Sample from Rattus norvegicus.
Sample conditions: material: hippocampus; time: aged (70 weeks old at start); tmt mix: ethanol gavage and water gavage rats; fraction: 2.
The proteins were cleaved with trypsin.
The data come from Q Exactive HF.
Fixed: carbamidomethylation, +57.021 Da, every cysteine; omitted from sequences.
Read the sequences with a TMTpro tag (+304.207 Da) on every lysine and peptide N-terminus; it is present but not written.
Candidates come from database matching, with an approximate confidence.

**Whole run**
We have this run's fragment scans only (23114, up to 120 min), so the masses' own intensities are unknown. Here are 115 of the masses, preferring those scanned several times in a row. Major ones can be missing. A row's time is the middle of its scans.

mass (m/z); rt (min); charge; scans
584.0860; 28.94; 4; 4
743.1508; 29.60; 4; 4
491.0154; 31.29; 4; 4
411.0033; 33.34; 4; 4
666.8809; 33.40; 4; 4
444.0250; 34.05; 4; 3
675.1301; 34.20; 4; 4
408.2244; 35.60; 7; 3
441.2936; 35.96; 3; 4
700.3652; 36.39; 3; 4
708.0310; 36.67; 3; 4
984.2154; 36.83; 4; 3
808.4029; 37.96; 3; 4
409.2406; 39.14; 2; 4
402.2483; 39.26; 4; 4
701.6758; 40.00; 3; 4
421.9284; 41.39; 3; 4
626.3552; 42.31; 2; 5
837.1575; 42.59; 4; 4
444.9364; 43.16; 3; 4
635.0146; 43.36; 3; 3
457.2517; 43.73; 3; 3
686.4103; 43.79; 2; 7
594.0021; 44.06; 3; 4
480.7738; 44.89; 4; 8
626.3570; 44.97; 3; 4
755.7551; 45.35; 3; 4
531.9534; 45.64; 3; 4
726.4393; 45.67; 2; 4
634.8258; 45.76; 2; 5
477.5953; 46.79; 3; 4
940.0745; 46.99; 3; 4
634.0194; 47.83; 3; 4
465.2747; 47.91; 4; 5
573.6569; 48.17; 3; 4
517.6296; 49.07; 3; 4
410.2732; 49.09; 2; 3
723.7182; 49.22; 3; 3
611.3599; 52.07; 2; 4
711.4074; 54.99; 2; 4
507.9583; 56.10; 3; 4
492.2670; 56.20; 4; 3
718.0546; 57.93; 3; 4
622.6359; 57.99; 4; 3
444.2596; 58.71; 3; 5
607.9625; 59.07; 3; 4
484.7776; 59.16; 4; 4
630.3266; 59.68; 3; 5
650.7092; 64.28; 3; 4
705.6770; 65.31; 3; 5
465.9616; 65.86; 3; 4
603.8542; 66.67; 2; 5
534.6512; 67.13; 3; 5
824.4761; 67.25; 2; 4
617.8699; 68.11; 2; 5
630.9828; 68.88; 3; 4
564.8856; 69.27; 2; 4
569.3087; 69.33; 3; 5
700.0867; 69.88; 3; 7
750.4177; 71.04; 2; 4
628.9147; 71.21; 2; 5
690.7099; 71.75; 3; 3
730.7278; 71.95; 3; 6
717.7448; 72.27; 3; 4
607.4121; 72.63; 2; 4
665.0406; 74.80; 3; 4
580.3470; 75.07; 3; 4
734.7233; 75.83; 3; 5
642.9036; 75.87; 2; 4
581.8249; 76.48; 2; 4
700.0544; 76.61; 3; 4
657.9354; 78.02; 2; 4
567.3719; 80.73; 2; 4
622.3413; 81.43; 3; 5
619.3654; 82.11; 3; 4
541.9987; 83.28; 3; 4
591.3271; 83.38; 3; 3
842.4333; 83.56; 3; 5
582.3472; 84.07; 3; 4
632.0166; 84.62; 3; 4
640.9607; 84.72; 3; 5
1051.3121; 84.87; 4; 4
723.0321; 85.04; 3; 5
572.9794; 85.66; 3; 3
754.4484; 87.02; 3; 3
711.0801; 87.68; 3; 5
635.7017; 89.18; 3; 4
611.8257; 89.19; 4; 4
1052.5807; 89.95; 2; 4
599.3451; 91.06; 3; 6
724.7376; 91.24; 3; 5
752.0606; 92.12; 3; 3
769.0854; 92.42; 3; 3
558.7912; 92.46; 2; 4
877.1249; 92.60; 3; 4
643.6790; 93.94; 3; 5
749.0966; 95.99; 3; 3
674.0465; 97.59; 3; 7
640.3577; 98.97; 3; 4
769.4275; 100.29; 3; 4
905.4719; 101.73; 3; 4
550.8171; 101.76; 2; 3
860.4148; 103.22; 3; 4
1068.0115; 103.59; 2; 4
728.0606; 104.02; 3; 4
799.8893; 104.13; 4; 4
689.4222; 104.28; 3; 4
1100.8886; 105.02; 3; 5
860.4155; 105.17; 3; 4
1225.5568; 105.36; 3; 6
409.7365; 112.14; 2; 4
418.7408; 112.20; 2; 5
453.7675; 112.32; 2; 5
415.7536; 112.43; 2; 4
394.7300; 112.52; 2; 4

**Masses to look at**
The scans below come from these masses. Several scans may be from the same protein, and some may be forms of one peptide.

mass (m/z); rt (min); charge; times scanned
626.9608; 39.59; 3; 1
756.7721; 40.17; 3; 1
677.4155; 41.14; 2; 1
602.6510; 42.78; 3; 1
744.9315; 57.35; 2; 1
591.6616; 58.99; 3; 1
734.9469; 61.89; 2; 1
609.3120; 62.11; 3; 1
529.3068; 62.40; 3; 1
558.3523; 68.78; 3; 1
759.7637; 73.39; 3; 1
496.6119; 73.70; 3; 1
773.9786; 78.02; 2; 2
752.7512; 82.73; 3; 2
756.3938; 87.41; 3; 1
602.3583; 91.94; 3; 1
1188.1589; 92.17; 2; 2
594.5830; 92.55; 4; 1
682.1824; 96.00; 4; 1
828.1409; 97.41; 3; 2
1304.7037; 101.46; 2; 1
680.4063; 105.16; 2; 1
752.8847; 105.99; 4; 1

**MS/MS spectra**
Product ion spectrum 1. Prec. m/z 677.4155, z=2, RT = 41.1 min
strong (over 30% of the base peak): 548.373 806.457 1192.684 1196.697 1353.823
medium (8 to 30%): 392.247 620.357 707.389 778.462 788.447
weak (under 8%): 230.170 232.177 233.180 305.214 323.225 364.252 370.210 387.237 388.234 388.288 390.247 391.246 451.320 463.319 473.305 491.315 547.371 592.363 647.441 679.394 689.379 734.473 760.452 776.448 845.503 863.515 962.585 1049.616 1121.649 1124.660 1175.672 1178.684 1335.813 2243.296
Identified fragments: 451.320 is y1, 548.373 is y2, 647.441 is y3, 734.473 is y4, 863.515 is y5, 962.585 is y6, 392.247 is b1, 491.315 is b2, 620.357 is b3, 707.389 is b4, 806.457 is b5, 845.503 is y5-H2O, 473.305 is b2-H2O, 689.379 is b4-H2O, 788.447 is b5-H2O, 364.252 is a1, 463.319 is a2, 592.363 is a3, 679.394 is a4, 778.462 is a5, 1353.823 is p, 305.214 is intact tag
Leading candidate: SVESVPK
How sure: very strong, 99%
Protein: Alcohol dehydrogenase class-3 (Adh5, P12711)

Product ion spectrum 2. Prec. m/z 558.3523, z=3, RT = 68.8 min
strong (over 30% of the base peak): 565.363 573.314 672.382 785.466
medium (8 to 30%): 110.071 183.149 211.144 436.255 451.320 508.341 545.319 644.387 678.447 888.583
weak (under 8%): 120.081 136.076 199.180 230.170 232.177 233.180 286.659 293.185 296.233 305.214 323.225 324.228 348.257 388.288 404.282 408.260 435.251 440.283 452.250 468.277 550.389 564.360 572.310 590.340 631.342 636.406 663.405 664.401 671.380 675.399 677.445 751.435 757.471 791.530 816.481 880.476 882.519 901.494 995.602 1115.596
Identified fragments: 451.320 is y1, 508.341 is y2, 565.363 is y3, 678.447 is y4, 791.530 is y5, 888.583 is y6, 436.255 is b1, 573.314 is b2, 672.382 is b3, 785.466 is b4, 882.519 is b5, 995.602 is b6, 408.260 is a1, 545.319 is a2, 644.387 is a3, 757.471 is a4, 183.149 is int LP-CO, 211.144 is int LP, 324.228 is int LPL, 110.071 is immonium H, 305.214 is intact tag
Leading candidate: MHVLPLIGGK
How sure: very strong, 99%
Protein: PH domain leucine-rich repeat protein phosphatase 1 (Phlpp1, Q9WTR8)

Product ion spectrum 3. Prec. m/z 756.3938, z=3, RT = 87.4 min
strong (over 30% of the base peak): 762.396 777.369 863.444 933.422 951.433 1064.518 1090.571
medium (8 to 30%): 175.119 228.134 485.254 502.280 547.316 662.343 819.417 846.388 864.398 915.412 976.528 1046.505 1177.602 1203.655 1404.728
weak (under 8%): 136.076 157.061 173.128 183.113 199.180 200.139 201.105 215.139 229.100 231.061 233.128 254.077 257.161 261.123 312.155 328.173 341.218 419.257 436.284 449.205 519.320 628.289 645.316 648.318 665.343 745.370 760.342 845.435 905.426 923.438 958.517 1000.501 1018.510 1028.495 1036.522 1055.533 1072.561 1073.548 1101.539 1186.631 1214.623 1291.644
Identified fragments: 175.119 is y1, 502.280 is y4, 665.343 is y5, 762.396 is y6, 863.444 is y7, 976.528 is y8, 1090.571 is y9, 1203.655 is y10, 419.257 is b1, 547.316 is b2, 662.343 is b3, 777.369 is b4, 864.398 is b5, 951.433 is b6, 1064.518 is b7, 1177.602 is b8, 1291.644 is b9, 1404.728 is b10, 257.161 is y2-NH3, 485.254 is y4-NH3, 648.318 is y5-NH3, 745.370 is y6-NH3, 845.435 is y7-H2O, 958.517 is y8-H2O, 1072.561 is y9-H2O, 1073.548 is y9-NH3, 1186.631 is y10-NH3, 645.316 is b3-NH3, 760.342 is b4-NH3, 846.388 is b5-H2O, 933.422 is b6-H2O, 1046.505 is b7-H2O, 519.320 is a2, 923.438 is a6, 1036.522 is a7, 200.139 is int LN-CO, 201.105 is int PM-CO, 215.139 is int LT, 228.134 is int LN, 229.100 is int PM, 231.061 is int DD, 233.128 is int PY-CO, 261.123 is int PY, 341.218 is int LLN, 136.076 is immonium Y
Leading candidate: NQDDSSLLNLTPYPMVR
How sure: very strong, 99%
Protein: Regulator of G-protein signaling 7-binding protein (Rgs7bp, Q5FVH8)

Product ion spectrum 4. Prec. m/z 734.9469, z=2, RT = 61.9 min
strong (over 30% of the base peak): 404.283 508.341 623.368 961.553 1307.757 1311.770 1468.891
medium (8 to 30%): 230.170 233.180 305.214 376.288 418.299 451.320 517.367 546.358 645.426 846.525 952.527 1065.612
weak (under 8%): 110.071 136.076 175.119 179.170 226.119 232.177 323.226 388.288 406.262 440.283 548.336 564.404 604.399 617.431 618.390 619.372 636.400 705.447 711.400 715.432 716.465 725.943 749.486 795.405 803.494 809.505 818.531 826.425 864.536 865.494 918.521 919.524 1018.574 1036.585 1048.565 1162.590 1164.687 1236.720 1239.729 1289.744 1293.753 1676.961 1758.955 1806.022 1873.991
Identified fragments: -
Leading candidate: unknown

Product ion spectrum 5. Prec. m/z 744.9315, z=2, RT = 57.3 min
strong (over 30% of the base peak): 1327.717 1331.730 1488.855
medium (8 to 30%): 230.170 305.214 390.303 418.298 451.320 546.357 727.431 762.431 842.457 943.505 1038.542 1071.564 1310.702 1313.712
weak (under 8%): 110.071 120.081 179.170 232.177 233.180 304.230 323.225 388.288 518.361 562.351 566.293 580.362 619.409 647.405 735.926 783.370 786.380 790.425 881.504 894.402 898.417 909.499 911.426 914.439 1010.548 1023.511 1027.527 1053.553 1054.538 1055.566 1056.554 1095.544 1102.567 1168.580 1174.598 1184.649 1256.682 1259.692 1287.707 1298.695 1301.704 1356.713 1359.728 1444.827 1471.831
Identified fragments: 451.320 is y1, 580.362 is y2, 727.431 is y3, 842.457 is y4, 943.505 is y5, 1071.564 is y6, 418.298 is b1, 546.357 is b2, 647.405 is b3, 762.431 is b4, 909.499 is b5, 1038.542 is b6, 562.351 is y2-H2O, 1053.553 is y6-H2O, 1054.538 is y6-NH3, 390.303 is a1, 518.361 is a2, 619.409 is a3, 881.504 is a5, 1010.548 is a6, 735.926 is p-H2O^2+, 1488.855 is p, 120.081 is immonium F, 305.214 is intact tag
Leading candidate: IQTDFEK
How sure: very strong, 99%
Protein: Splicing factor 3a, subunit 3 (Sf3a3, Q4KLI7)

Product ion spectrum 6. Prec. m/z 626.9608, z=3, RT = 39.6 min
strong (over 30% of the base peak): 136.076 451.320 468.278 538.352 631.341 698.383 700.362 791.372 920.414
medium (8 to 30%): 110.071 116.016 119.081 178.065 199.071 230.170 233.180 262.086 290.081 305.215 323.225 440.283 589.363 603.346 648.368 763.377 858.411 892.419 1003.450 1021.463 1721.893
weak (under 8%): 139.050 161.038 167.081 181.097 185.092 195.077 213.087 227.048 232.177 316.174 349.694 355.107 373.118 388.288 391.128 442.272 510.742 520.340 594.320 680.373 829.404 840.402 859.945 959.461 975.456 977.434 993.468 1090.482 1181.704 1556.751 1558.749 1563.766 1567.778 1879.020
Identified fragments: 451.320 is y1, 538.352 is y2, 698.383 is y3, 349.694 is y3^2+, 858.411 is y4, 959.461 is y5, 468.278 is b1, 631.341 is b2, 791.372 is b3, 920.414 is b4, 1021.463 is b5, 520.340 is y2-H2O, 680.373 is y3-H2O, 840.402 is y4-H2O, 1003.450 is b5-H2O, 440.283 is a1, 603.346 is a2, 763.377 is a3, 892.419 is a4, 993.468 is a5, 262.086 is int TC, 290.081 is int CE, 373.118 is int CET-H2O, 391.128 is int CET, 136.076 is immonium Y, 305.215 is intact tag
Leading candidate: YYCETCCSK
How sure: very strong, 99%
Protein: Ubiquitin carboxyl-terminal hydrolase 46 (Usp46, F1M625)

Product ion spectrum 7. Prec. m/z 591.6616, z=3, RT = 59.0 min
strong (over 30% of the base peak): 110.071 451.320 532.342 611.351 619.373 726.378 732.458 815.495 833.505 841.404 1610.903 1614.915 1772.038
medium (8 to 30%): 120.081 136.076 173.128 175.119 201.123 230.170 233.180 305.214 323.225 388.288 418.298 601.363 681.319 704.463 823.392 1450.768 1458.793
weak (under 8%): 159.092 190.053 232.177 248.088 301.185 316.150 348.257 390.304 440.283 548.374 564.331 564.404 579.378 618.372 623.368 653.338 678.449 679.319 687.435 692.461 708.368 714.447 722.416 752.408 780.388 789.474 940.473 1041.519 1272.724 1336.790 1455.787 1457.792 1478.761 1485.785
Identified fragments: 451.320 is y1, 611.351 is y2, 726.378 is y3, 841.404 is y4, 940.473 is y5, 1041.519 is y6, 418.298 is b1, 532.342 is b2, 619.373 is b3, 732.458 is b4, 833.505 is b5, 708.368 is y3-H2O, 823.392 is y4-H2O, 601.363 is b3-H2O, 714.447 is b4-H2O, 815.495 is b5-H2O, 390.304 is a1, 704.463 is a4, 173.128 is int SI-CO, 201.123 is int SI, 316.150 is int TVD, 305.214 is intact tag
Leading candidate: INSITVDN[Deamidated]CK
How sure: very strong, 99%
Protein: Adenylyl cyclase-associated protein 1 (Cap1, Q08163)

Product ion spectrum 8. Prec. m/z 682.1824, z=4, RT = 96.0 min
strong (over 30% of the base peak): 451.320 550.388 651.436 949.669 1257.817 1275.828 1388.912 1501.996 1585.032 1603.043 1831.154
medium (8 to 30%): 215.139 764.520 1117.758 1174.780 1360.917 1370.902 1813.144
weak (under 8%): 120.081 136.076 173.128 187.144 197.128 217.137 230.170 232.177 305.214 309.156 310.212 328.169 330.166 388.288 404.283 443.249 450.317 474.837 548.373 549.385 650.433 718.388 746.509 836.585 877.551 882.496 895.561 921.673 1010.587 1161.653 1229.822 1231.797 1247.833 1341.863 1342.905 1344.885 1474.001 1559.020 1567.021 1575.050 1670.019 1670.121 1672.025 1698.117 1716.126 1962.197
Identified fragments: 451.320 is y1, 550.388 is y2, 651.436 is y3, 764.520 is y4, 895.561 is y5, 1010.587 is y6, 404.283 is b1, 836.585 is b2, 949.669 is b3, 1117.758 is b5, 1174.780 is b6, 1275.828 is b7, 1388.912 is b8, 1501.996 is b9, 1603.043 is b10, 1716.126 is b11, 1831.154 is b12, 1962.197 is b13, 746.509 is y4-H2O, 877.551 is y5-H2O, 1257.817 is b7-H2O, 1370.902 is b8-H2O, 1585.032 is b10-H2O, 1698.117 is b11-H2O, 1813.144 is b12-H2O, 921.673 is a3, 1247.833 is a7, 1360.917 is a8, 1474.001 is a9, 1575.050 is a10, 187.144 is int TI-CO, 197.128 is int TI-H2O, 215.139 is int TI, 330.166 is int TLD, 443.249 is int LTLD, 305.214 is intact tag
Leading candidate: VKIPAGTILTLDMLTVK
How sure: very strong, 99%
Protein: N-acetylneuraminate-9-phosphate synthase (Nans, A0A8I6GKW3)

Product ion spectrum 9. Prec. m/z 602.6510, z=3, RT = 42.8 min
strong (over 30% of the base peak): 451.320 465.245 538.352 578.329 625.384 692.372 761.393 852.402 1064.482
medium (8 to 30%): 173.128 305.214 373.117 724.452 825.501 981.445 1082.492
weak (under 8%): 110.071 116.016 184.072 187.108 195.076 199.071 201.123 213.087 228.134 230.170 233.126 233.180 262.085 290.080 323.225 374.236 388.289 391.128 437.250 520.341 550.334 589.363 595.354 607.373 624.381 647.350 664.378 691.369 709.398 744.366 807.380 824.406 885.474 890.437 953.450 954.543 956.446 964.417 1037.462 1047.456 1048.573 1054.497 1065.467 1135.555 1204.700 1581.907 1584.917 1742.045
Identified fragments: 451.320 is y1, 538.352 is y2, 625.384 is y3, 724.452 is y4, 825.501 is y5, 954.543 is y6, 465.245 is b1, 578.329 is b2, 692.372 is b3, 852.402 is b4, 981.445 is b5, 1082.492 is b6, 520.341 is y2-H2O, 607.373 is y3-H2O, 964.417 is b5-NH3, 1064.482 is b6-H2O, 1065.467 is b6-NH3, 437.250 is a1, 550.334 is a2, 664.378 is a3, 824.406 is a4, 953.450 is a5, 1054.497 is a6, 173.128 is int TV-CO, 187.108 is int VS, 201.123 is int TV, 228.134 is int LN, 262.085 is int CE-CO, 290.080 is int CE, 373.117 is int CET-H2O, 391.128 is int CET, 305.214 is intact tag
Leading candidate: CLNCETVSSK
How sure: very strong, 99%
Protein: Ubiquitin carboxyl-terminal hydrolase 46 (Usp46, F1M625)

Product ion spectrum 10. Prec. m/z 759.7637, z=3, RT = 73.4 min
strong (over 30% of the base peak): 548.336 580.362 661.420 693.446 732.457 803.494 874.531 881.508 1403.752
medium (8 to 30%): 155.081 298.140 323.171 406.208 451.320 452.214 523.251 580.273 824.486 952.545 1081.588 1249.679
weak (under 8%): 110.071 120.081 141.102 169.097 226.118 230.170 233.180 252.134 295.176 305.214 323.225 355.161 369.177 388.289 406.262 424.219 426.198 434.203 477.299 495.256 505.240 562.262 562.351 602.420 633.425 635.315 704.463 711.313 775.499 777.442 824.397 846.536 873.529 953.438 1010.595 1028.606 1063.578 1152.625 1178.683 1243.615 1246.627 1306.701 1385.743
Identified fragments: 451.320 is y1, 580.362 is y2, 693.446 is y3, 824.486 is y4, 881.508 is y5, 952.545 is y6, 1081.588 is y7, 1152.625 is y8, 1249.679 is y9, 1306.701 is y10, 1403.752 is y11, 406.262 is b1, 477.299 is b2, 548.336 is b3, 661.420 is b4, 732.457 is b5, 803.494 is b6, 874.531 is b7, 1028.606 is b9, 562.351 is y2-H2O, 1063.578 is y7-H2O, 1385.743 is y11-H2O, 1010.595 is b9-H2O, 1178.683 is b11-H2O, 633.425 is a4, 704.463 is a5, 775.499 is a6, 846.536 is a7, 141.102 is int AP-CO, 155.081 is int PG, 169.097 is int AP, 226.118 is int APG, 252.134 is int PGP, 298.140 is int PAE, 323.171 is int APGP, 355.161 is int GPAE, 369.177 is int PAEA, 426.198 is int PAEAG, 452.214 is int PGPAE, 523.251 is int PGPAEA, 305.214 is intact tag
Leading candidate: TAALAAAPGPAEAGMLEK
How sure: very strong, 99%
Protein: Protein kinase AMP-activated non-catalytic subunit gamma 2 (Prkag2, A0A140UHX4)

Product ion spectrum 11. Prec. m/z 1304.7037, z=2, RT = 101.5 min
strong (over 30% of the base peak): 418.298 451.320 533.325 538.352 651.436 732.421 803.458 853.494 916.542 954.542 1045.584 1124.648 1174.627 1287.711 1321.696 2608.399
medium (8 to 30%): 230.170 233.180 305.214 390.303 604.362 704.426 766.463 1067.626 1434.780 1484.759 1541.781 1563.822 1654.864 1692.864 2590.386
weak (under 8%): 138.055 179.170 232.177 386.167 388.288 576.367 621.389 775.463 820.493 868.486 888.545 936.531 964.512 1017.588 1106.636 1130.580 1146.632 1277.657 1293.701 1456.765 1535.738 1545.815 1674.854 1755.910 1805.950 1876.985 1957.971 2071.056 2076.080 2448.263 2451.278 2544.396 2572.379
Identified fragments: 451.320 is y1, 538.352 is y2, 651.436 is y3, 766.463 is y4, 853.494 is y5, 954.542 is y6, 1067.626 is y7, 1124.648 is y8, 1287.711 is y9, 1434.780 is y10, 1563.822 is y11, 1692.864 is y12, 1805.950 is y13, 1876.985 is y14, 2076.080 is y16, 418.298 is b1, 533.325 is b2, 604.362 is b3, 732.421 is b4, 803.458 is b5, 916.542 is b6, 1045.584 is b7, 1174.627 is b8, 1321.696 is b9, 1484.759 is b10, 1541.781 is b11, 1654.864 is b12, 1755.910 is b13, 1957.971 is b15, 2071.056 is b16, 936.531 is y6-H2O, 1106.636 is y8-H2O, 1545.815 is y11-H2O, 1674.854 is y12-H2O, 390.303 is a1, 576.367 is a3, 704.426 is a4, 775.463 is a5, 888.545 is a6, 1017.588 is a7, 1146.632 is a8, 1293.701 is a9, 1456.765 is a10, 2608.399 is p, 386.167 is int DAQA, 305.214 is intact tag
Leading candidate: IDAQAIEEFYGLTSDISK
How sure: very strong, 99%
Protein: Ubiquitin carboxyl-terminal hydrolase 46 (Usp46, F1M625) (or a close relative)

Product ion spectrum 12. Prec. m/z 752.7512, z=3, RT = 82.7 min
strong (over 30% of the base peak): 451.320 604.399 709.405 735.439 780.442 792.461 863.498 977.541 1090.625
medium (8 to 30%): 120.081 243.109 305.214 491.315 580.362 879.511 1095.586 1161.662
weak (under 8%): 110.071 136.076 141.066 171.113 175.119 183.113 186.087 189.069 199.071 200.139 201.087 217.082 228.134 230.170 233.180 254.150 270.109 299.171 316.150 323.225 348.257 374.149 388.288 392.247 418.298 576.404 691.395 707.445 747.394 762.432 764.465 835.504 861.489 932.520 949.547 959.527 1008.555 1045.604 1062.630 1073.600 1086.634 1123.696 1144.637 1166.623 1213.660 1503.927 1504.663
Identified fragments: 451.320 is y1, 580.362 is y2, 709.405 is y3, 780.442 is y4, 879.511 is y5, 1008.555 is y6, 1095.586 is y7, 1166.623 is y8, 392.247 is b1, 491.315 is b2, 604.399 is b3, 735.439 is b4, 792.461 is b5, 863.498 is b6, 977.541 is b7, 1090.625 is b8, 1161.662 is b9, 691.395 is y3-H2O, 762.432 is y4-H2O, 959.527 is b7-H2O, 1073.600 is b8-NH3, 1144.637 is b9-NH3, 576.404 is a3, 707.445 is a4, 764.465 is a5, 835.504 is a6, 949.547 is a7, 1062.630 is a8, 171.113 is int VA, 186.087 is int AN, 189.069 is int MG, 199.071 is int SE-H2O, 200.139 is int NI-CO, 201.087 is int AE, 217.082 is int SE, 228.134 is int NI, 243.109 is int GAN, 299.171 is int ANI, 316.150 is int SEV, 374.149 is int MGAN, 305.214 is intact tag
Leading candidate: SVLMGANIASEVAEEK
How sure: very strong, 99%
Protein: Glycerol-3-phosphate dehydrogenase [NAD(+)], cytoplasmic (Gpd1, O35077)

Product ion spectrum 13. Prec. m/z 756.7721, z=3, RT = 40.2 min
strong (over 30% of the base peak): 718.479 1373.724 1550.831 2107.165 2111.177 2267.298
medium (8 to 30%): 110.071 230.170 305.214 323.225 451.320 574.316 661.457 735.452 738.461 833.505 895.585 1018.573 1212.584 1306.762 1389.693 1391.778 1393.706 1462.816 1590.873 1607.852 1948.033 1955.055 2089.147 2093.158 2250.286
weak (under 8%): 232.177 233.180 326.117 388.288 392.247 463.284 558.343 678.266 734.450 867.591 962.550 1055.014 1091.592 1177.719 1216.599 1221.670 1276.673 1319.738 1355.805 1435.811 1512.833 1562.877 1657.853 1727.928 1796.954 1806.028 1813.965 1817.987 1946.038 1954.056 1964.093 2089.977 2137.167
Identified fragments: 451.320 is y1, 661.457 is y3, 718.479 is y4, 833.505 is y5, 962.550 is y6, 1091.592 is y7, 1276.673 is y9, 1373.724 is y10, 1806.028 is y11, 392.247 is b1, 463.284 is b2, 895.585 is b3, 1177.719 is b6, 1306.762 is b7, 1435.811 is b8, 1550.831 is b9, 1607.852 is b10, 1817.987 is b12, 867.591 is a3, 305.214 is intact tag
Leading candidate: SAKPGQEEDGPLK
How sure: very strong, 99%
Protein: Transcription initiation factor TFIID subunit 6 (Taf6, Q63801)

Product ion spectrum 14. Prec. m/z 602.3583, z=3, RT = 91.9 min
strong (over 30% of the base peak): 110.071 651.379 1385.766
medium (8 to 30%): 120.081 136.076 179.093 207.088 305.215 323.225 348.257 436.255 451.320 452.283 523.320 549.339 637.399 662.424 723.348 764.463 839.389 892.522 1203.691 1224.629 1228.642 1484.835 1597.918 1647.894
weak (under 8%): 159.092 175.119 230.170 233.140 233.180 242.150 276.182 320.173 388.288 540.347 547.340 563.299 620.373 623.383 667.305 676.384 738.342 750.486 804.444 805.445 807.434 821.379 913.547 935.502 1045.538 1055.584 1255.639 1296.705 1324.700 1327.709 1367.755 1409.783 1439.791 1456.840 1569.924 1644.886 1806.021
Identified fragments: 451.320 is y1, 637.399 is y2, 750.486 is y3, 913.547 is y4, 452.283 is b1, 523.320 is b2, 651.379 is b3, 764.463 is b4, 892.522 is b5, 1055.584 is b6, 620.373 is y2-NH3, 623.383 is a3, 120.081 is immonium F, 136.076 is immonium Y, 159.092 is immonium W, 305.215 is intact tag
Leading candidate: FAQLQYLWK
How sure: very strong, 99%
Protein: Solute carrier family 66 member 3 (Slc66a3, G3V6N5)

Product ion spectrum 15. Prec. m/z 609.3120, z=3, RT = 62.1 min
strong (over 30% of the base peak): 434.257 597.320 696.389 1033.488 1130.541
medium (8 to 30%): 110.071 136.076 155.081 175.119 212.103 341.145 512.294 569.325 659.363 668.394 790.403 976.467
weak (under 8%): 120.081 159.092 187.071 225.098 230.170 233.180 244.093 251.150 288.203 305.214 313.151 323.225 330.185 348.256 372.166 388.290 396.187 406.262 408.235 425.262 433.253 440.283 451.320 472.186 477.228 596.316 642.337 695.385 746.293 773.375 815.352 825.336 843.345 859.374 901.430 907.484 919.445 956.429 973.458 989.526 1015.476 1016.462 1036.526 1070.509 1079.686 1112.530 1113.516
Identified fragments: 175.119 is y1, 288.203 is y2, 425.262 is y3, 512.294 is y4, 659.363 is y5, 330.185 is y5^2+, 790.403 is y6, 919.445 is y7, 976.467 is y8, 1033.488 is y9, 1130.541 is y10, 434.257 is b1, 597.320 is b2, 696.389 is b3, 907.484 is b6, 1036.526 is b7, 408.235 is y3-NH3, 642.337 is y5-NH3, 773.375 is y6-NH3, 901.430 is y7-H2O, 1015.476 is y9-H2O, 1016.462 is y9-NH3, 1112.530 is y10-H2O, 1113.516 is y10-NH3, 406.262 is a1, 569.325 is a2, 668.394 is a3, 155.081 is int PG, 187.071 is int GE, 212.103 is int PGG, 225.098 is int SH, 244.093 is int GGE, 251.150 is int HL, 341.145 is int PGGE, 372.166 is int FSH, 472.186 is int PGGEM, 110.071 is immonium H, 120.081 is immonium F, 136.076 is immonium Y, 305.214 is intact tag
Leading candidate: EYVPGGEMFSHLR
How sure: very strong, 99%
Protein: cAMP-dependent protein kinase catalytic subunit alpha (Prkaca, P27791) (or a close relative)

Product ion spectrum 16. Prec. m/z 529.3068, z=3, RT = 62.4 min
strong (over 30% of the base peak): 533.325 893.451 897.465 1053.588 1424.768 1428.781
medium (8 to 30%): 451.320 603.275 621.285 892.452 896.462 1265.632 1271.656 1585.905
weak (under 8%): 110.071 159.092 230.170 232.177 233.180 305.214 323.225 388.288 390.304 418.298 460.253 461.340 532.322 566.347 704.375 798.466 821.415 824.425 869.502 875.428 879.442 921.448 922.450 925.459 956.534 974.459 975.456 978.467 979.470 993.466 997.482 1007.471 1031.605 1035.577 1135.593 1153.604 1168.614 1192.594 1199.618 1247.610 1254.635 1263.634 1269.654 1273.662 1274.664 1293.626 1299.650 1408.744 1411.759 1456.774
Identified fragments: 451.320 is y1, 798.466 is y4, 869.502 is y5, 956.534 is y6, 1053.588 is y7, 1168.614 is y8, 418.298 is b1, 533.325 is b2, 1135.593 is b8, 1035.577 is y7-H2O, 390.304 is a1, 1585.905 is p, 603.275 is int PSAPLD[Cation:Na], 305.214 is intact tag
Leading candidate: IDPSAPLDK with a sodium ion in place of a proton (+21.982 Da); the site is not settled
How sure: strong, 90%
Protein: Alcohol dehydrogenase class-3 (Adh5, P12711)

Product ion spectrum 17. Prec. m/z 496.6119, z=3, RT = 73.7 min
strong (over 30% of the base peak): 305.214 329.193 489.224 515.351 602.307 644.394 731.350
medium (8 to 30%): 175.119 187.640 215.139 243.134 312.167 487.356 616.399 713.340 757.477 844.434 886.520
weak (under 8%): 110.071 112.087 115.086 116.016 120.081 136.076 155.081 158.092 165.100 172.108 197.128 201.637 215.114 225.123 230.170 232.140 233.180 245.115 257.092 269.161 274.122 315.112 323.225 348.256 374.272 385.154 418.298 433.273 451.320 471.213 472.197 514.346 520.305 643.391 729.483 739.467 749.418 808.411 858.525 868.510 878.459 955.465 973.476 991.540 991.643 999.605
Identified fragments: 175.119 is y1, 232.140 is y2, 329.193 is y3, 165.100 is y3^2+, 489.224 is y4, 245.115 is y4^2+, 602.307 is y5, 731.350 is y6, 844.434 is y7, 973.476 is y8, 515.351 is b2, 644.394 is b3, 757.477 is b4, 886.520 is b5, 999.605 is b6, 158.092 is y1-NH3, 215.114 is y2-NH3, 312.167 is y3-NH3, 471.213 is y4-H2O, 472.197 is y4-NH3, 713.340 is y6-H2O, 955.465 is y8-H2O, 739.467 is b4-H2O, 868.510 is b5-H2O, 374.272 is a1, 487.356 is a2, 616.399 is a3, 729.483 is a4, 858.525 is a5, 155.081 is int PG, 215.139 is int LE-CO, 225.123 is int LE-H2O, 243.134 is int LE, 274.122 is int LC, 315.112 is int CPG, 112.087 is immonium R-NH3, 305.214 is intact tag
Leading candidate: PLELELCPGR
How sure: very strong, 99%
Protein: N-acetylneuraminate-9-phosphate synthase (Nans, A0A8I6GKW3)

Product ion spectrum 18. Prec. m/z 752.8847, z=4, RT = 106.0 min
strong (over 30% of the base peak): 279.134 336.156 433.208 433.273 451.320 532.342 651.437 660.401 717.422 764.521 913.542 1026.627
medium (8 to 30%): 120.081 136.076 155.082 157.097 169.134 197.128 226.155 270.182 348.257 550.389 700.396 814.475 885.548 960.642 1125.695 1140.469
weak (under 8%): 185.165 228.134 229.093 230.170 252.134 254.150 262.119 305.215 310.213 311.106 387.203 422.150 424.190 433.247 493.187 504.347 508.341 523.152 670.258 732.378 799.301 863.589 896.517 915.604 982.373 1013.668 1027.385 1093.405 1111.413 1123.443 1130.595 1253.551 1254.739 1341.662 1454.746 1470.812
Identified fragments: 279.134 is y2, 336.156 is y3, 433.208 is y4, 433.273 is b1, 532.342 is b2, 660.401 is b3, 717.422 is b4, 814.475 is b5, 913.542 is b6, 1026.627 is b7, 1125.695 is b8, 1254.739 is b9, 1470.812 is b11, 700.396 is b4-NH3, 896.517 is b6-NH3, 504.347 is a2, 885.548 is a6, 155.082 is int GP, 169.134 is int PV-CO, 197.128 is int PV, 228.134 is int VQ, 252.134 is int PGP, 254.150 is int GPV, 262.119 is int FN, 310.213 is int PVL, 422.150 is int CFN, 493.187 is int CFNA, 120.081 is immonium F, 136.076 is immonium Y, 305.215 is intact tag
Leading candidate: QVQGPVLVEDTCLCFNALGGLPGPY
How sure: very strong, 99%
Protein: Inosine triphosphate pyrophosphatase (Itpa, D3ZW55)

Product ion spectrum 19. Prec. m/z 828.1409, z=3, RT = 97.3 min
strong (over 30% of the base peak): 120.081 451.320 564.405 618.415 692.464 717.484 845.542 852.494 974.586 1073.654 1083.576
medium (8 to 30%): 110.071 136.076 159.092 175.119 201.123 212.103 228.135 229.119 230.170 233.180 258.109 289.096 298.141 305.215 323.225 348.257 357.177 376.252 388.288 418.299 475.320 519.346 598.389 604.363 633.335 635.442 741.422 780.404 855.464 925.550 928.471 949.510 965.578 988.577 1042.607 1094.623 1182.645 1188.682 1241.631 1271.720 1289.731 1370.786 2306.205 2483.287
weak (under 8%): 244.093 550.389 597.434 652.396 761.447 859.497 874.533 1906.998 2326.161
Identified fragments: 451.320 is y1, 564.405 is y2, 635.442 is y3, 692.464 is y4, 852.494 is y5, 965.578 is y6, 1094.623 is y7, 418.299 is b1, 519.346 is b2, 618.415 is b3, 717.484 is b4, 845.542 is b5, 974.586 is b6, 1073.654 is b7, 1188.682 is b8, 1289.731 is b9, 1271.720 is b9-H2O, 1370.786 is b10-H2O, 201.123 is int TV, 228.135 is int VQ, 229.119 is int EV, 258.109 is int QE, 289.096 is int CGA, 357.177 is int VQE, 305.215 is intact tag
Leading candidate: ITVVQEVDTVEICGALK
How sure: very strong, 99%
Protein: Glycerol-3-phosphate dehydrogenase [NAD(+)], cytoplasmic (Gpd1, O35077)

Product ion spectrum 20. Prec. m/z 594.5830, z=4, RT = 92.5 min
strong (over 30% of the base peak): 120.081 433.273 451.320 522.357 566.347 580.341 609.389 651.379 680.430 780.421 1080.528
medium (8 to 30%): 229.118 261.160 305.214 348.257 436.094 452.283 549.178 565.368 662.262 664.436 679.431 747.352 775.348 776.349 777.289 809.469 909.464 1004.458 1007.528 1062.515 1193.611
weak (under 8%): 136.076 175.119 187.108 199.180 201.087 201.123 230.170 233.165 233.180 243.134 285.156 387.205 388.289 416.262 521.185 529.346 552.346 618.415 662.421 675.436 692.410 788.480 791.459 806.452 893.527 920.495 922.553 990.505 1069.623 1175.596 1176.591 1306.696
Identified fragments: 451.320 is y1, 522.357 is y2, 609.389 is y3, 680.430 is y4, 809.469 is y5, 922.553 is y6, 1069.623 is y7, 433.273 is b1, 580.341 is b2, 651.379 is b3, 780.421 is b4, 909.464 is b5, 1080.528 is b7, 1193.611 is b8, 1306.696 is b9, 662.421 is y4-H2O, 791.459 is y5-H2O, 1062.515 is b7-H2O, 1175.596 is b8-H2O, 1176.591 is b8-NH3, 552.346 is a2, 201.087 is int AE, 233.165 is int LF-CO, 243.134 is int LE, 261.160 is int LF, 285.156 is int NGL, 120.081 is immonium F, 305.214 is intact tag
Leading candidate: QFAEENGLLFLEASAK
How sure: very strong, 99%
Protein: Ras-related protein Rab-14 (Rab14, P61107)

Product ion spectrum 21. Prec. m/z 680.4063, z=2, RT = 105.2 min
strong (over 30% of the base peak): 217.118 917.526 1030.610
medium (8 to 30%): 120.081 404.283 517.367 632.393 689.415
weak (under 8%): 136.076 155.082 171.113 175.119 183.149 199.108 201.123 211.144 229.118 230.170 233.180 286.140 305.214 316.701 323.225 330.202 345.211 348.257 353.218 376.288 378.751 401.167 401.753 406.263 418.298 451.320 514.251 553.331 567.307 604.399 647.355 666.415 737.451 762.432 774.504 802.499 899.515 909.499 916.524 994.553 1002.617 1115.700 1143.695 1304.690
Identified fragments: 217.118 is y2, 330.202 is y3, 404.283 is b1, 517.367 is b2, 632.393 is b3, 689.415 is b4, 802.499 is b5, 917.526 is b6, 1030.610 is b7, 1143.695 is b8, 199.108 is y2-H2O, 899.515 is b6-H2O, 376.288 is a1, 604.399 is a3, 774.504 is a5, 1002.617 is a7, 1115.700 is a8, 171.113 is int GL, 183.149 is int LP-CO, 201.123 is int ID-CO, 211.144 is int LP, 229.118 is int ID, 286.140 is int IDG, 401.167 is int DGLD, 305.214 is intact tag
Leading candidate: VIDGLDLLPT
How sure: very strong, 99%
Protein: N-acetylgalactosamine-6-sulfatase (Galns, Q32KJ6)

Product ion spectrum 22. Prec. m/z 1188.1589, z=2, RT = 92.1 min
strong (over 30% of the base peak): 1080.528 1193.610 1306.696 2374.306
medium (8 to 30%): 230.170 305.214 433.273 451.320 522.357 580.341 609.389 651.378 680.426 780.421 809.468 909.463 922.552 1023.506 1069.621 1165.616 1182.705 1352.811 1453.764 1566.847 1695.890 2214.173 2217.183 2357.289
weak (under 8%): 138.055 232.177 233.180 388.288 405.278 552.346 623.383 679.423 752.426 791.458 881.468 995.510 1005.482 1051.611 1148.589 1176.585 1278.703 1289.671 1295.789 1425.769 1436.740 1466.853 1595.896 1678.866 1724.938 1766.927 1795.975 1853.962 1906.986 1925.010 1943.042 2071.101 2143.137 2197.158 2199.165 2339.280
The same neutral mass as scan 20, at another charge and at about the same time. The peaks in common include that scan's b9, y1, y2, y3, y4, y5, y6 and y7.
Identified fragments: 451.320 is y1, 522.357 is y2, 609.389 is y3, 680.426 is y4, 809.468 is y5, 922.552 is y6, 1069.621 is y7, 1182.705 is y8, 1295.789 is y9, 1352.811 is y10, 1466.853 is y11, 1595.896 is y12, 1724.938 is y13, 1795.975 is y14, 1943.042 is y15, 433.273 is b1, 580.341 is b2, 651.378 is b3, 780.421 is b4, 909.463 is b5, 1023.506 is b6, 1080.528 is b7, 1193.610 is b8, 1306.696 is b9, 1453.764 is b10, 1566.847 is b11, 1695.890 is b12, 1766.927 is b13, 1853.962 is b14, 1925.010 is b15, 791.458 is y5-H2O, 1051.611 is y7-H2O, 1176.585 is b8-NH3, 1289.671 is b9-NH3, 1436.740 is b10-NH3, 1678.866 is b12-NH3, 1906.986 is b15-H2O, 405.278 is a1, 552.346 is a2, 623.383 is a3, 752.426 is a4, 881.468 is a5, 995.510 is a6, 1165.616 is a8, 1278.703 is a9, 1425.769 is a10, 305.214 is intact tag
Leading candidate: QFAEENGLLFLEASAK
How sure: very strong, 99%
Protein: Ras-related protein Rab-14 (Rab14, P61107)

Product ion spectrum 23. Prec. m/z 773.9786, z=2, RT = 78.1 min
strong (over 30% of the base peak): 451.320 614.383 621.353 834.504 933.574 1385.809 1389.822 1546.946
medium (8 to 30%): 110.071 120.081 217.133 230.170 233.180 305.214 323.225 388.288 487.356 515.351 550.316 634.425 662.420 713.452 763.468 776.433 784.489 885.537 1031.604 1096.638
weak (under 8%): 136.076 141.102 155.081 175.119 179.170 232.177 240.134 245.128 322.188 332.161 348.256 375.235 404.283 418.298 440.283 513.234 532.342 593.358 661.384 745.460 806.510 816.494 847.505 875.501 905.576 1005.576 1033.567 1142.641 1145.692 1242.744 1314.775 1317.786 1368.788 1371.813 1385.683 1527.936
Identified fragments: 451.320 is y1, 614.383 is y2, 713.452 is y3, 784.489 is y4, 885.537 is y5, 1145.692 is y7, 515.351 is b2, 662.420 is b3, 763.468 is b4, 834.504 is b5, 933.574 is b6, 1096.638 is b7, 745.460 is b4-H2O, 816.494 is b5-H2O, 487.356 is a2, 634.425 is a3, 806.510 is a5, 905.576 is a6, 1546.946 is p, 120.081 is immonium F, 136.076 is immonium Y, 305.214 is intact tag
Leading candidate: PLFTAVYK
How sure: very strong, 99%
Protein: Glycerol-3-phosphate dehydrogenase [NAD(+)], cytoplasmic (Gpd1, O35077)

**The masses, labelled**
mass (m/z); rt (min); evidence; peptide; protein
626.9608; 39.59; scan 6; YYCETCCSK; Usp46
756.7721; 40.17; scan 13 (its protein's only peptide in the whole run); SAKPGQEEDGPLK; Taf6 (rests on one peptide)
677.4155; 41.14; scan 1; SVESVPK; Adh5
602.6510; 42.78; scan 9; CLNCETVSSK; Usp46
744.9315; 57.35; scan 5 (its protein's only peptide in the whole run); IQTDFEK; Sf3a3 (rests on one peptide)
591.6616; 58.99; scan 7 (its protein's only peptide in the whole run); INSITVDN[Deamidated]CK; Cap1 (rests on one peptide)
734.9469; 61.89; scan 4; unlabelled; -
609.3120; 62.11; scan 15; EYVPGGEMFSHLR; Prkaca (or a close relative)
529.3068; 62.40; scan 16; IDPSAPLDK with a sodium ion in place of a proton (+21.982 Da) (unlocalised); Adh5
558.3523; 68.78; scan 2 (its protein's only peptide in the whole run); MHVLPLIGGK; Phlpp1 (rests on one peptide)
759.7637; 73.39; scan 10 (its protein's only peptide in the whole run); TAALAAAPGPAEAGMLEK; Prkag2 (rests on one peptide)
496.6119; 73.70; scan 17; PLELELCPGR; Nans
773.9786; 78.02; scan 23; PLFTAVYK; Gpd1
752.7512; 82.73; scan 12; SVLMGANIASEVAEEK; Gpd1
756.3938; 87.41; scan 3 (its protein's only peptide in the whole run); NQDDSSLLNLTPYPMVR; Rgs7bp (rests on one peptide)
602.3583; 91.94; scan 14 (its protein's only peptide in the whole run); FAQLQYLWK; Slc66a3 (rests on one peptide)
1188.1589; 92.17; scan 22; QFAEENGLLFLEASAK; Rab14
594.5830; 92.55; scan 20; QFAEENGLLFLEASAK; Rab14
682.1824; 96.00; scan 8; VKIPAGTILTLDMLTVK; Nans
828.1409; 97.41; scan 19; ITVVQEVDTVEICGALK; Gpd1
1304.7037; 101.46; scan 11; IDAQAIEEFYGLTSDISK; Usp46 (or a close relative)
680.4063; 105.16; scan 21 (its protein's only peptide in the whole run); VIDGLDLLPT; Galns (rests on one peptide)
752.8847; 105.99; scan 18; QVQGPVLVEDTCLCFNALGGLPGPY; Itpa

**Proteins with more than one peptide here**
- Scans 1 and 16: 2 peptides of Alcohol dehydrogenase class-3 (Adh5, P12711). These scans cover residues 160-168 and 324-330 of its 374 residues.
- Scans 6, 9 and 11: 3 peptides of Ubiquitin carboxyl-terminal hydrolase 46 (Usp46, F1M625). These scans cover residues 182-191, 227-235 and 335-352 of its 366 residues. 1 of the peptides could also come from a close relative.
- Scans 8 and 17: 2 peptides of N-acetylneuraminate-9-phosphate synthase (Nans, A0A8I6GKW3). These scans cover residues 2-11 and 299-315 of its 363 residues.
- Scans 12, 19 and 23: 3 peptides of Glycerol-3-phosphate dehydrogenase [NAD(+)], cytoplasmic (Gpd1, O35077). These scans cover residues 145-160, 188-204 and 320-327 of its 349 residues.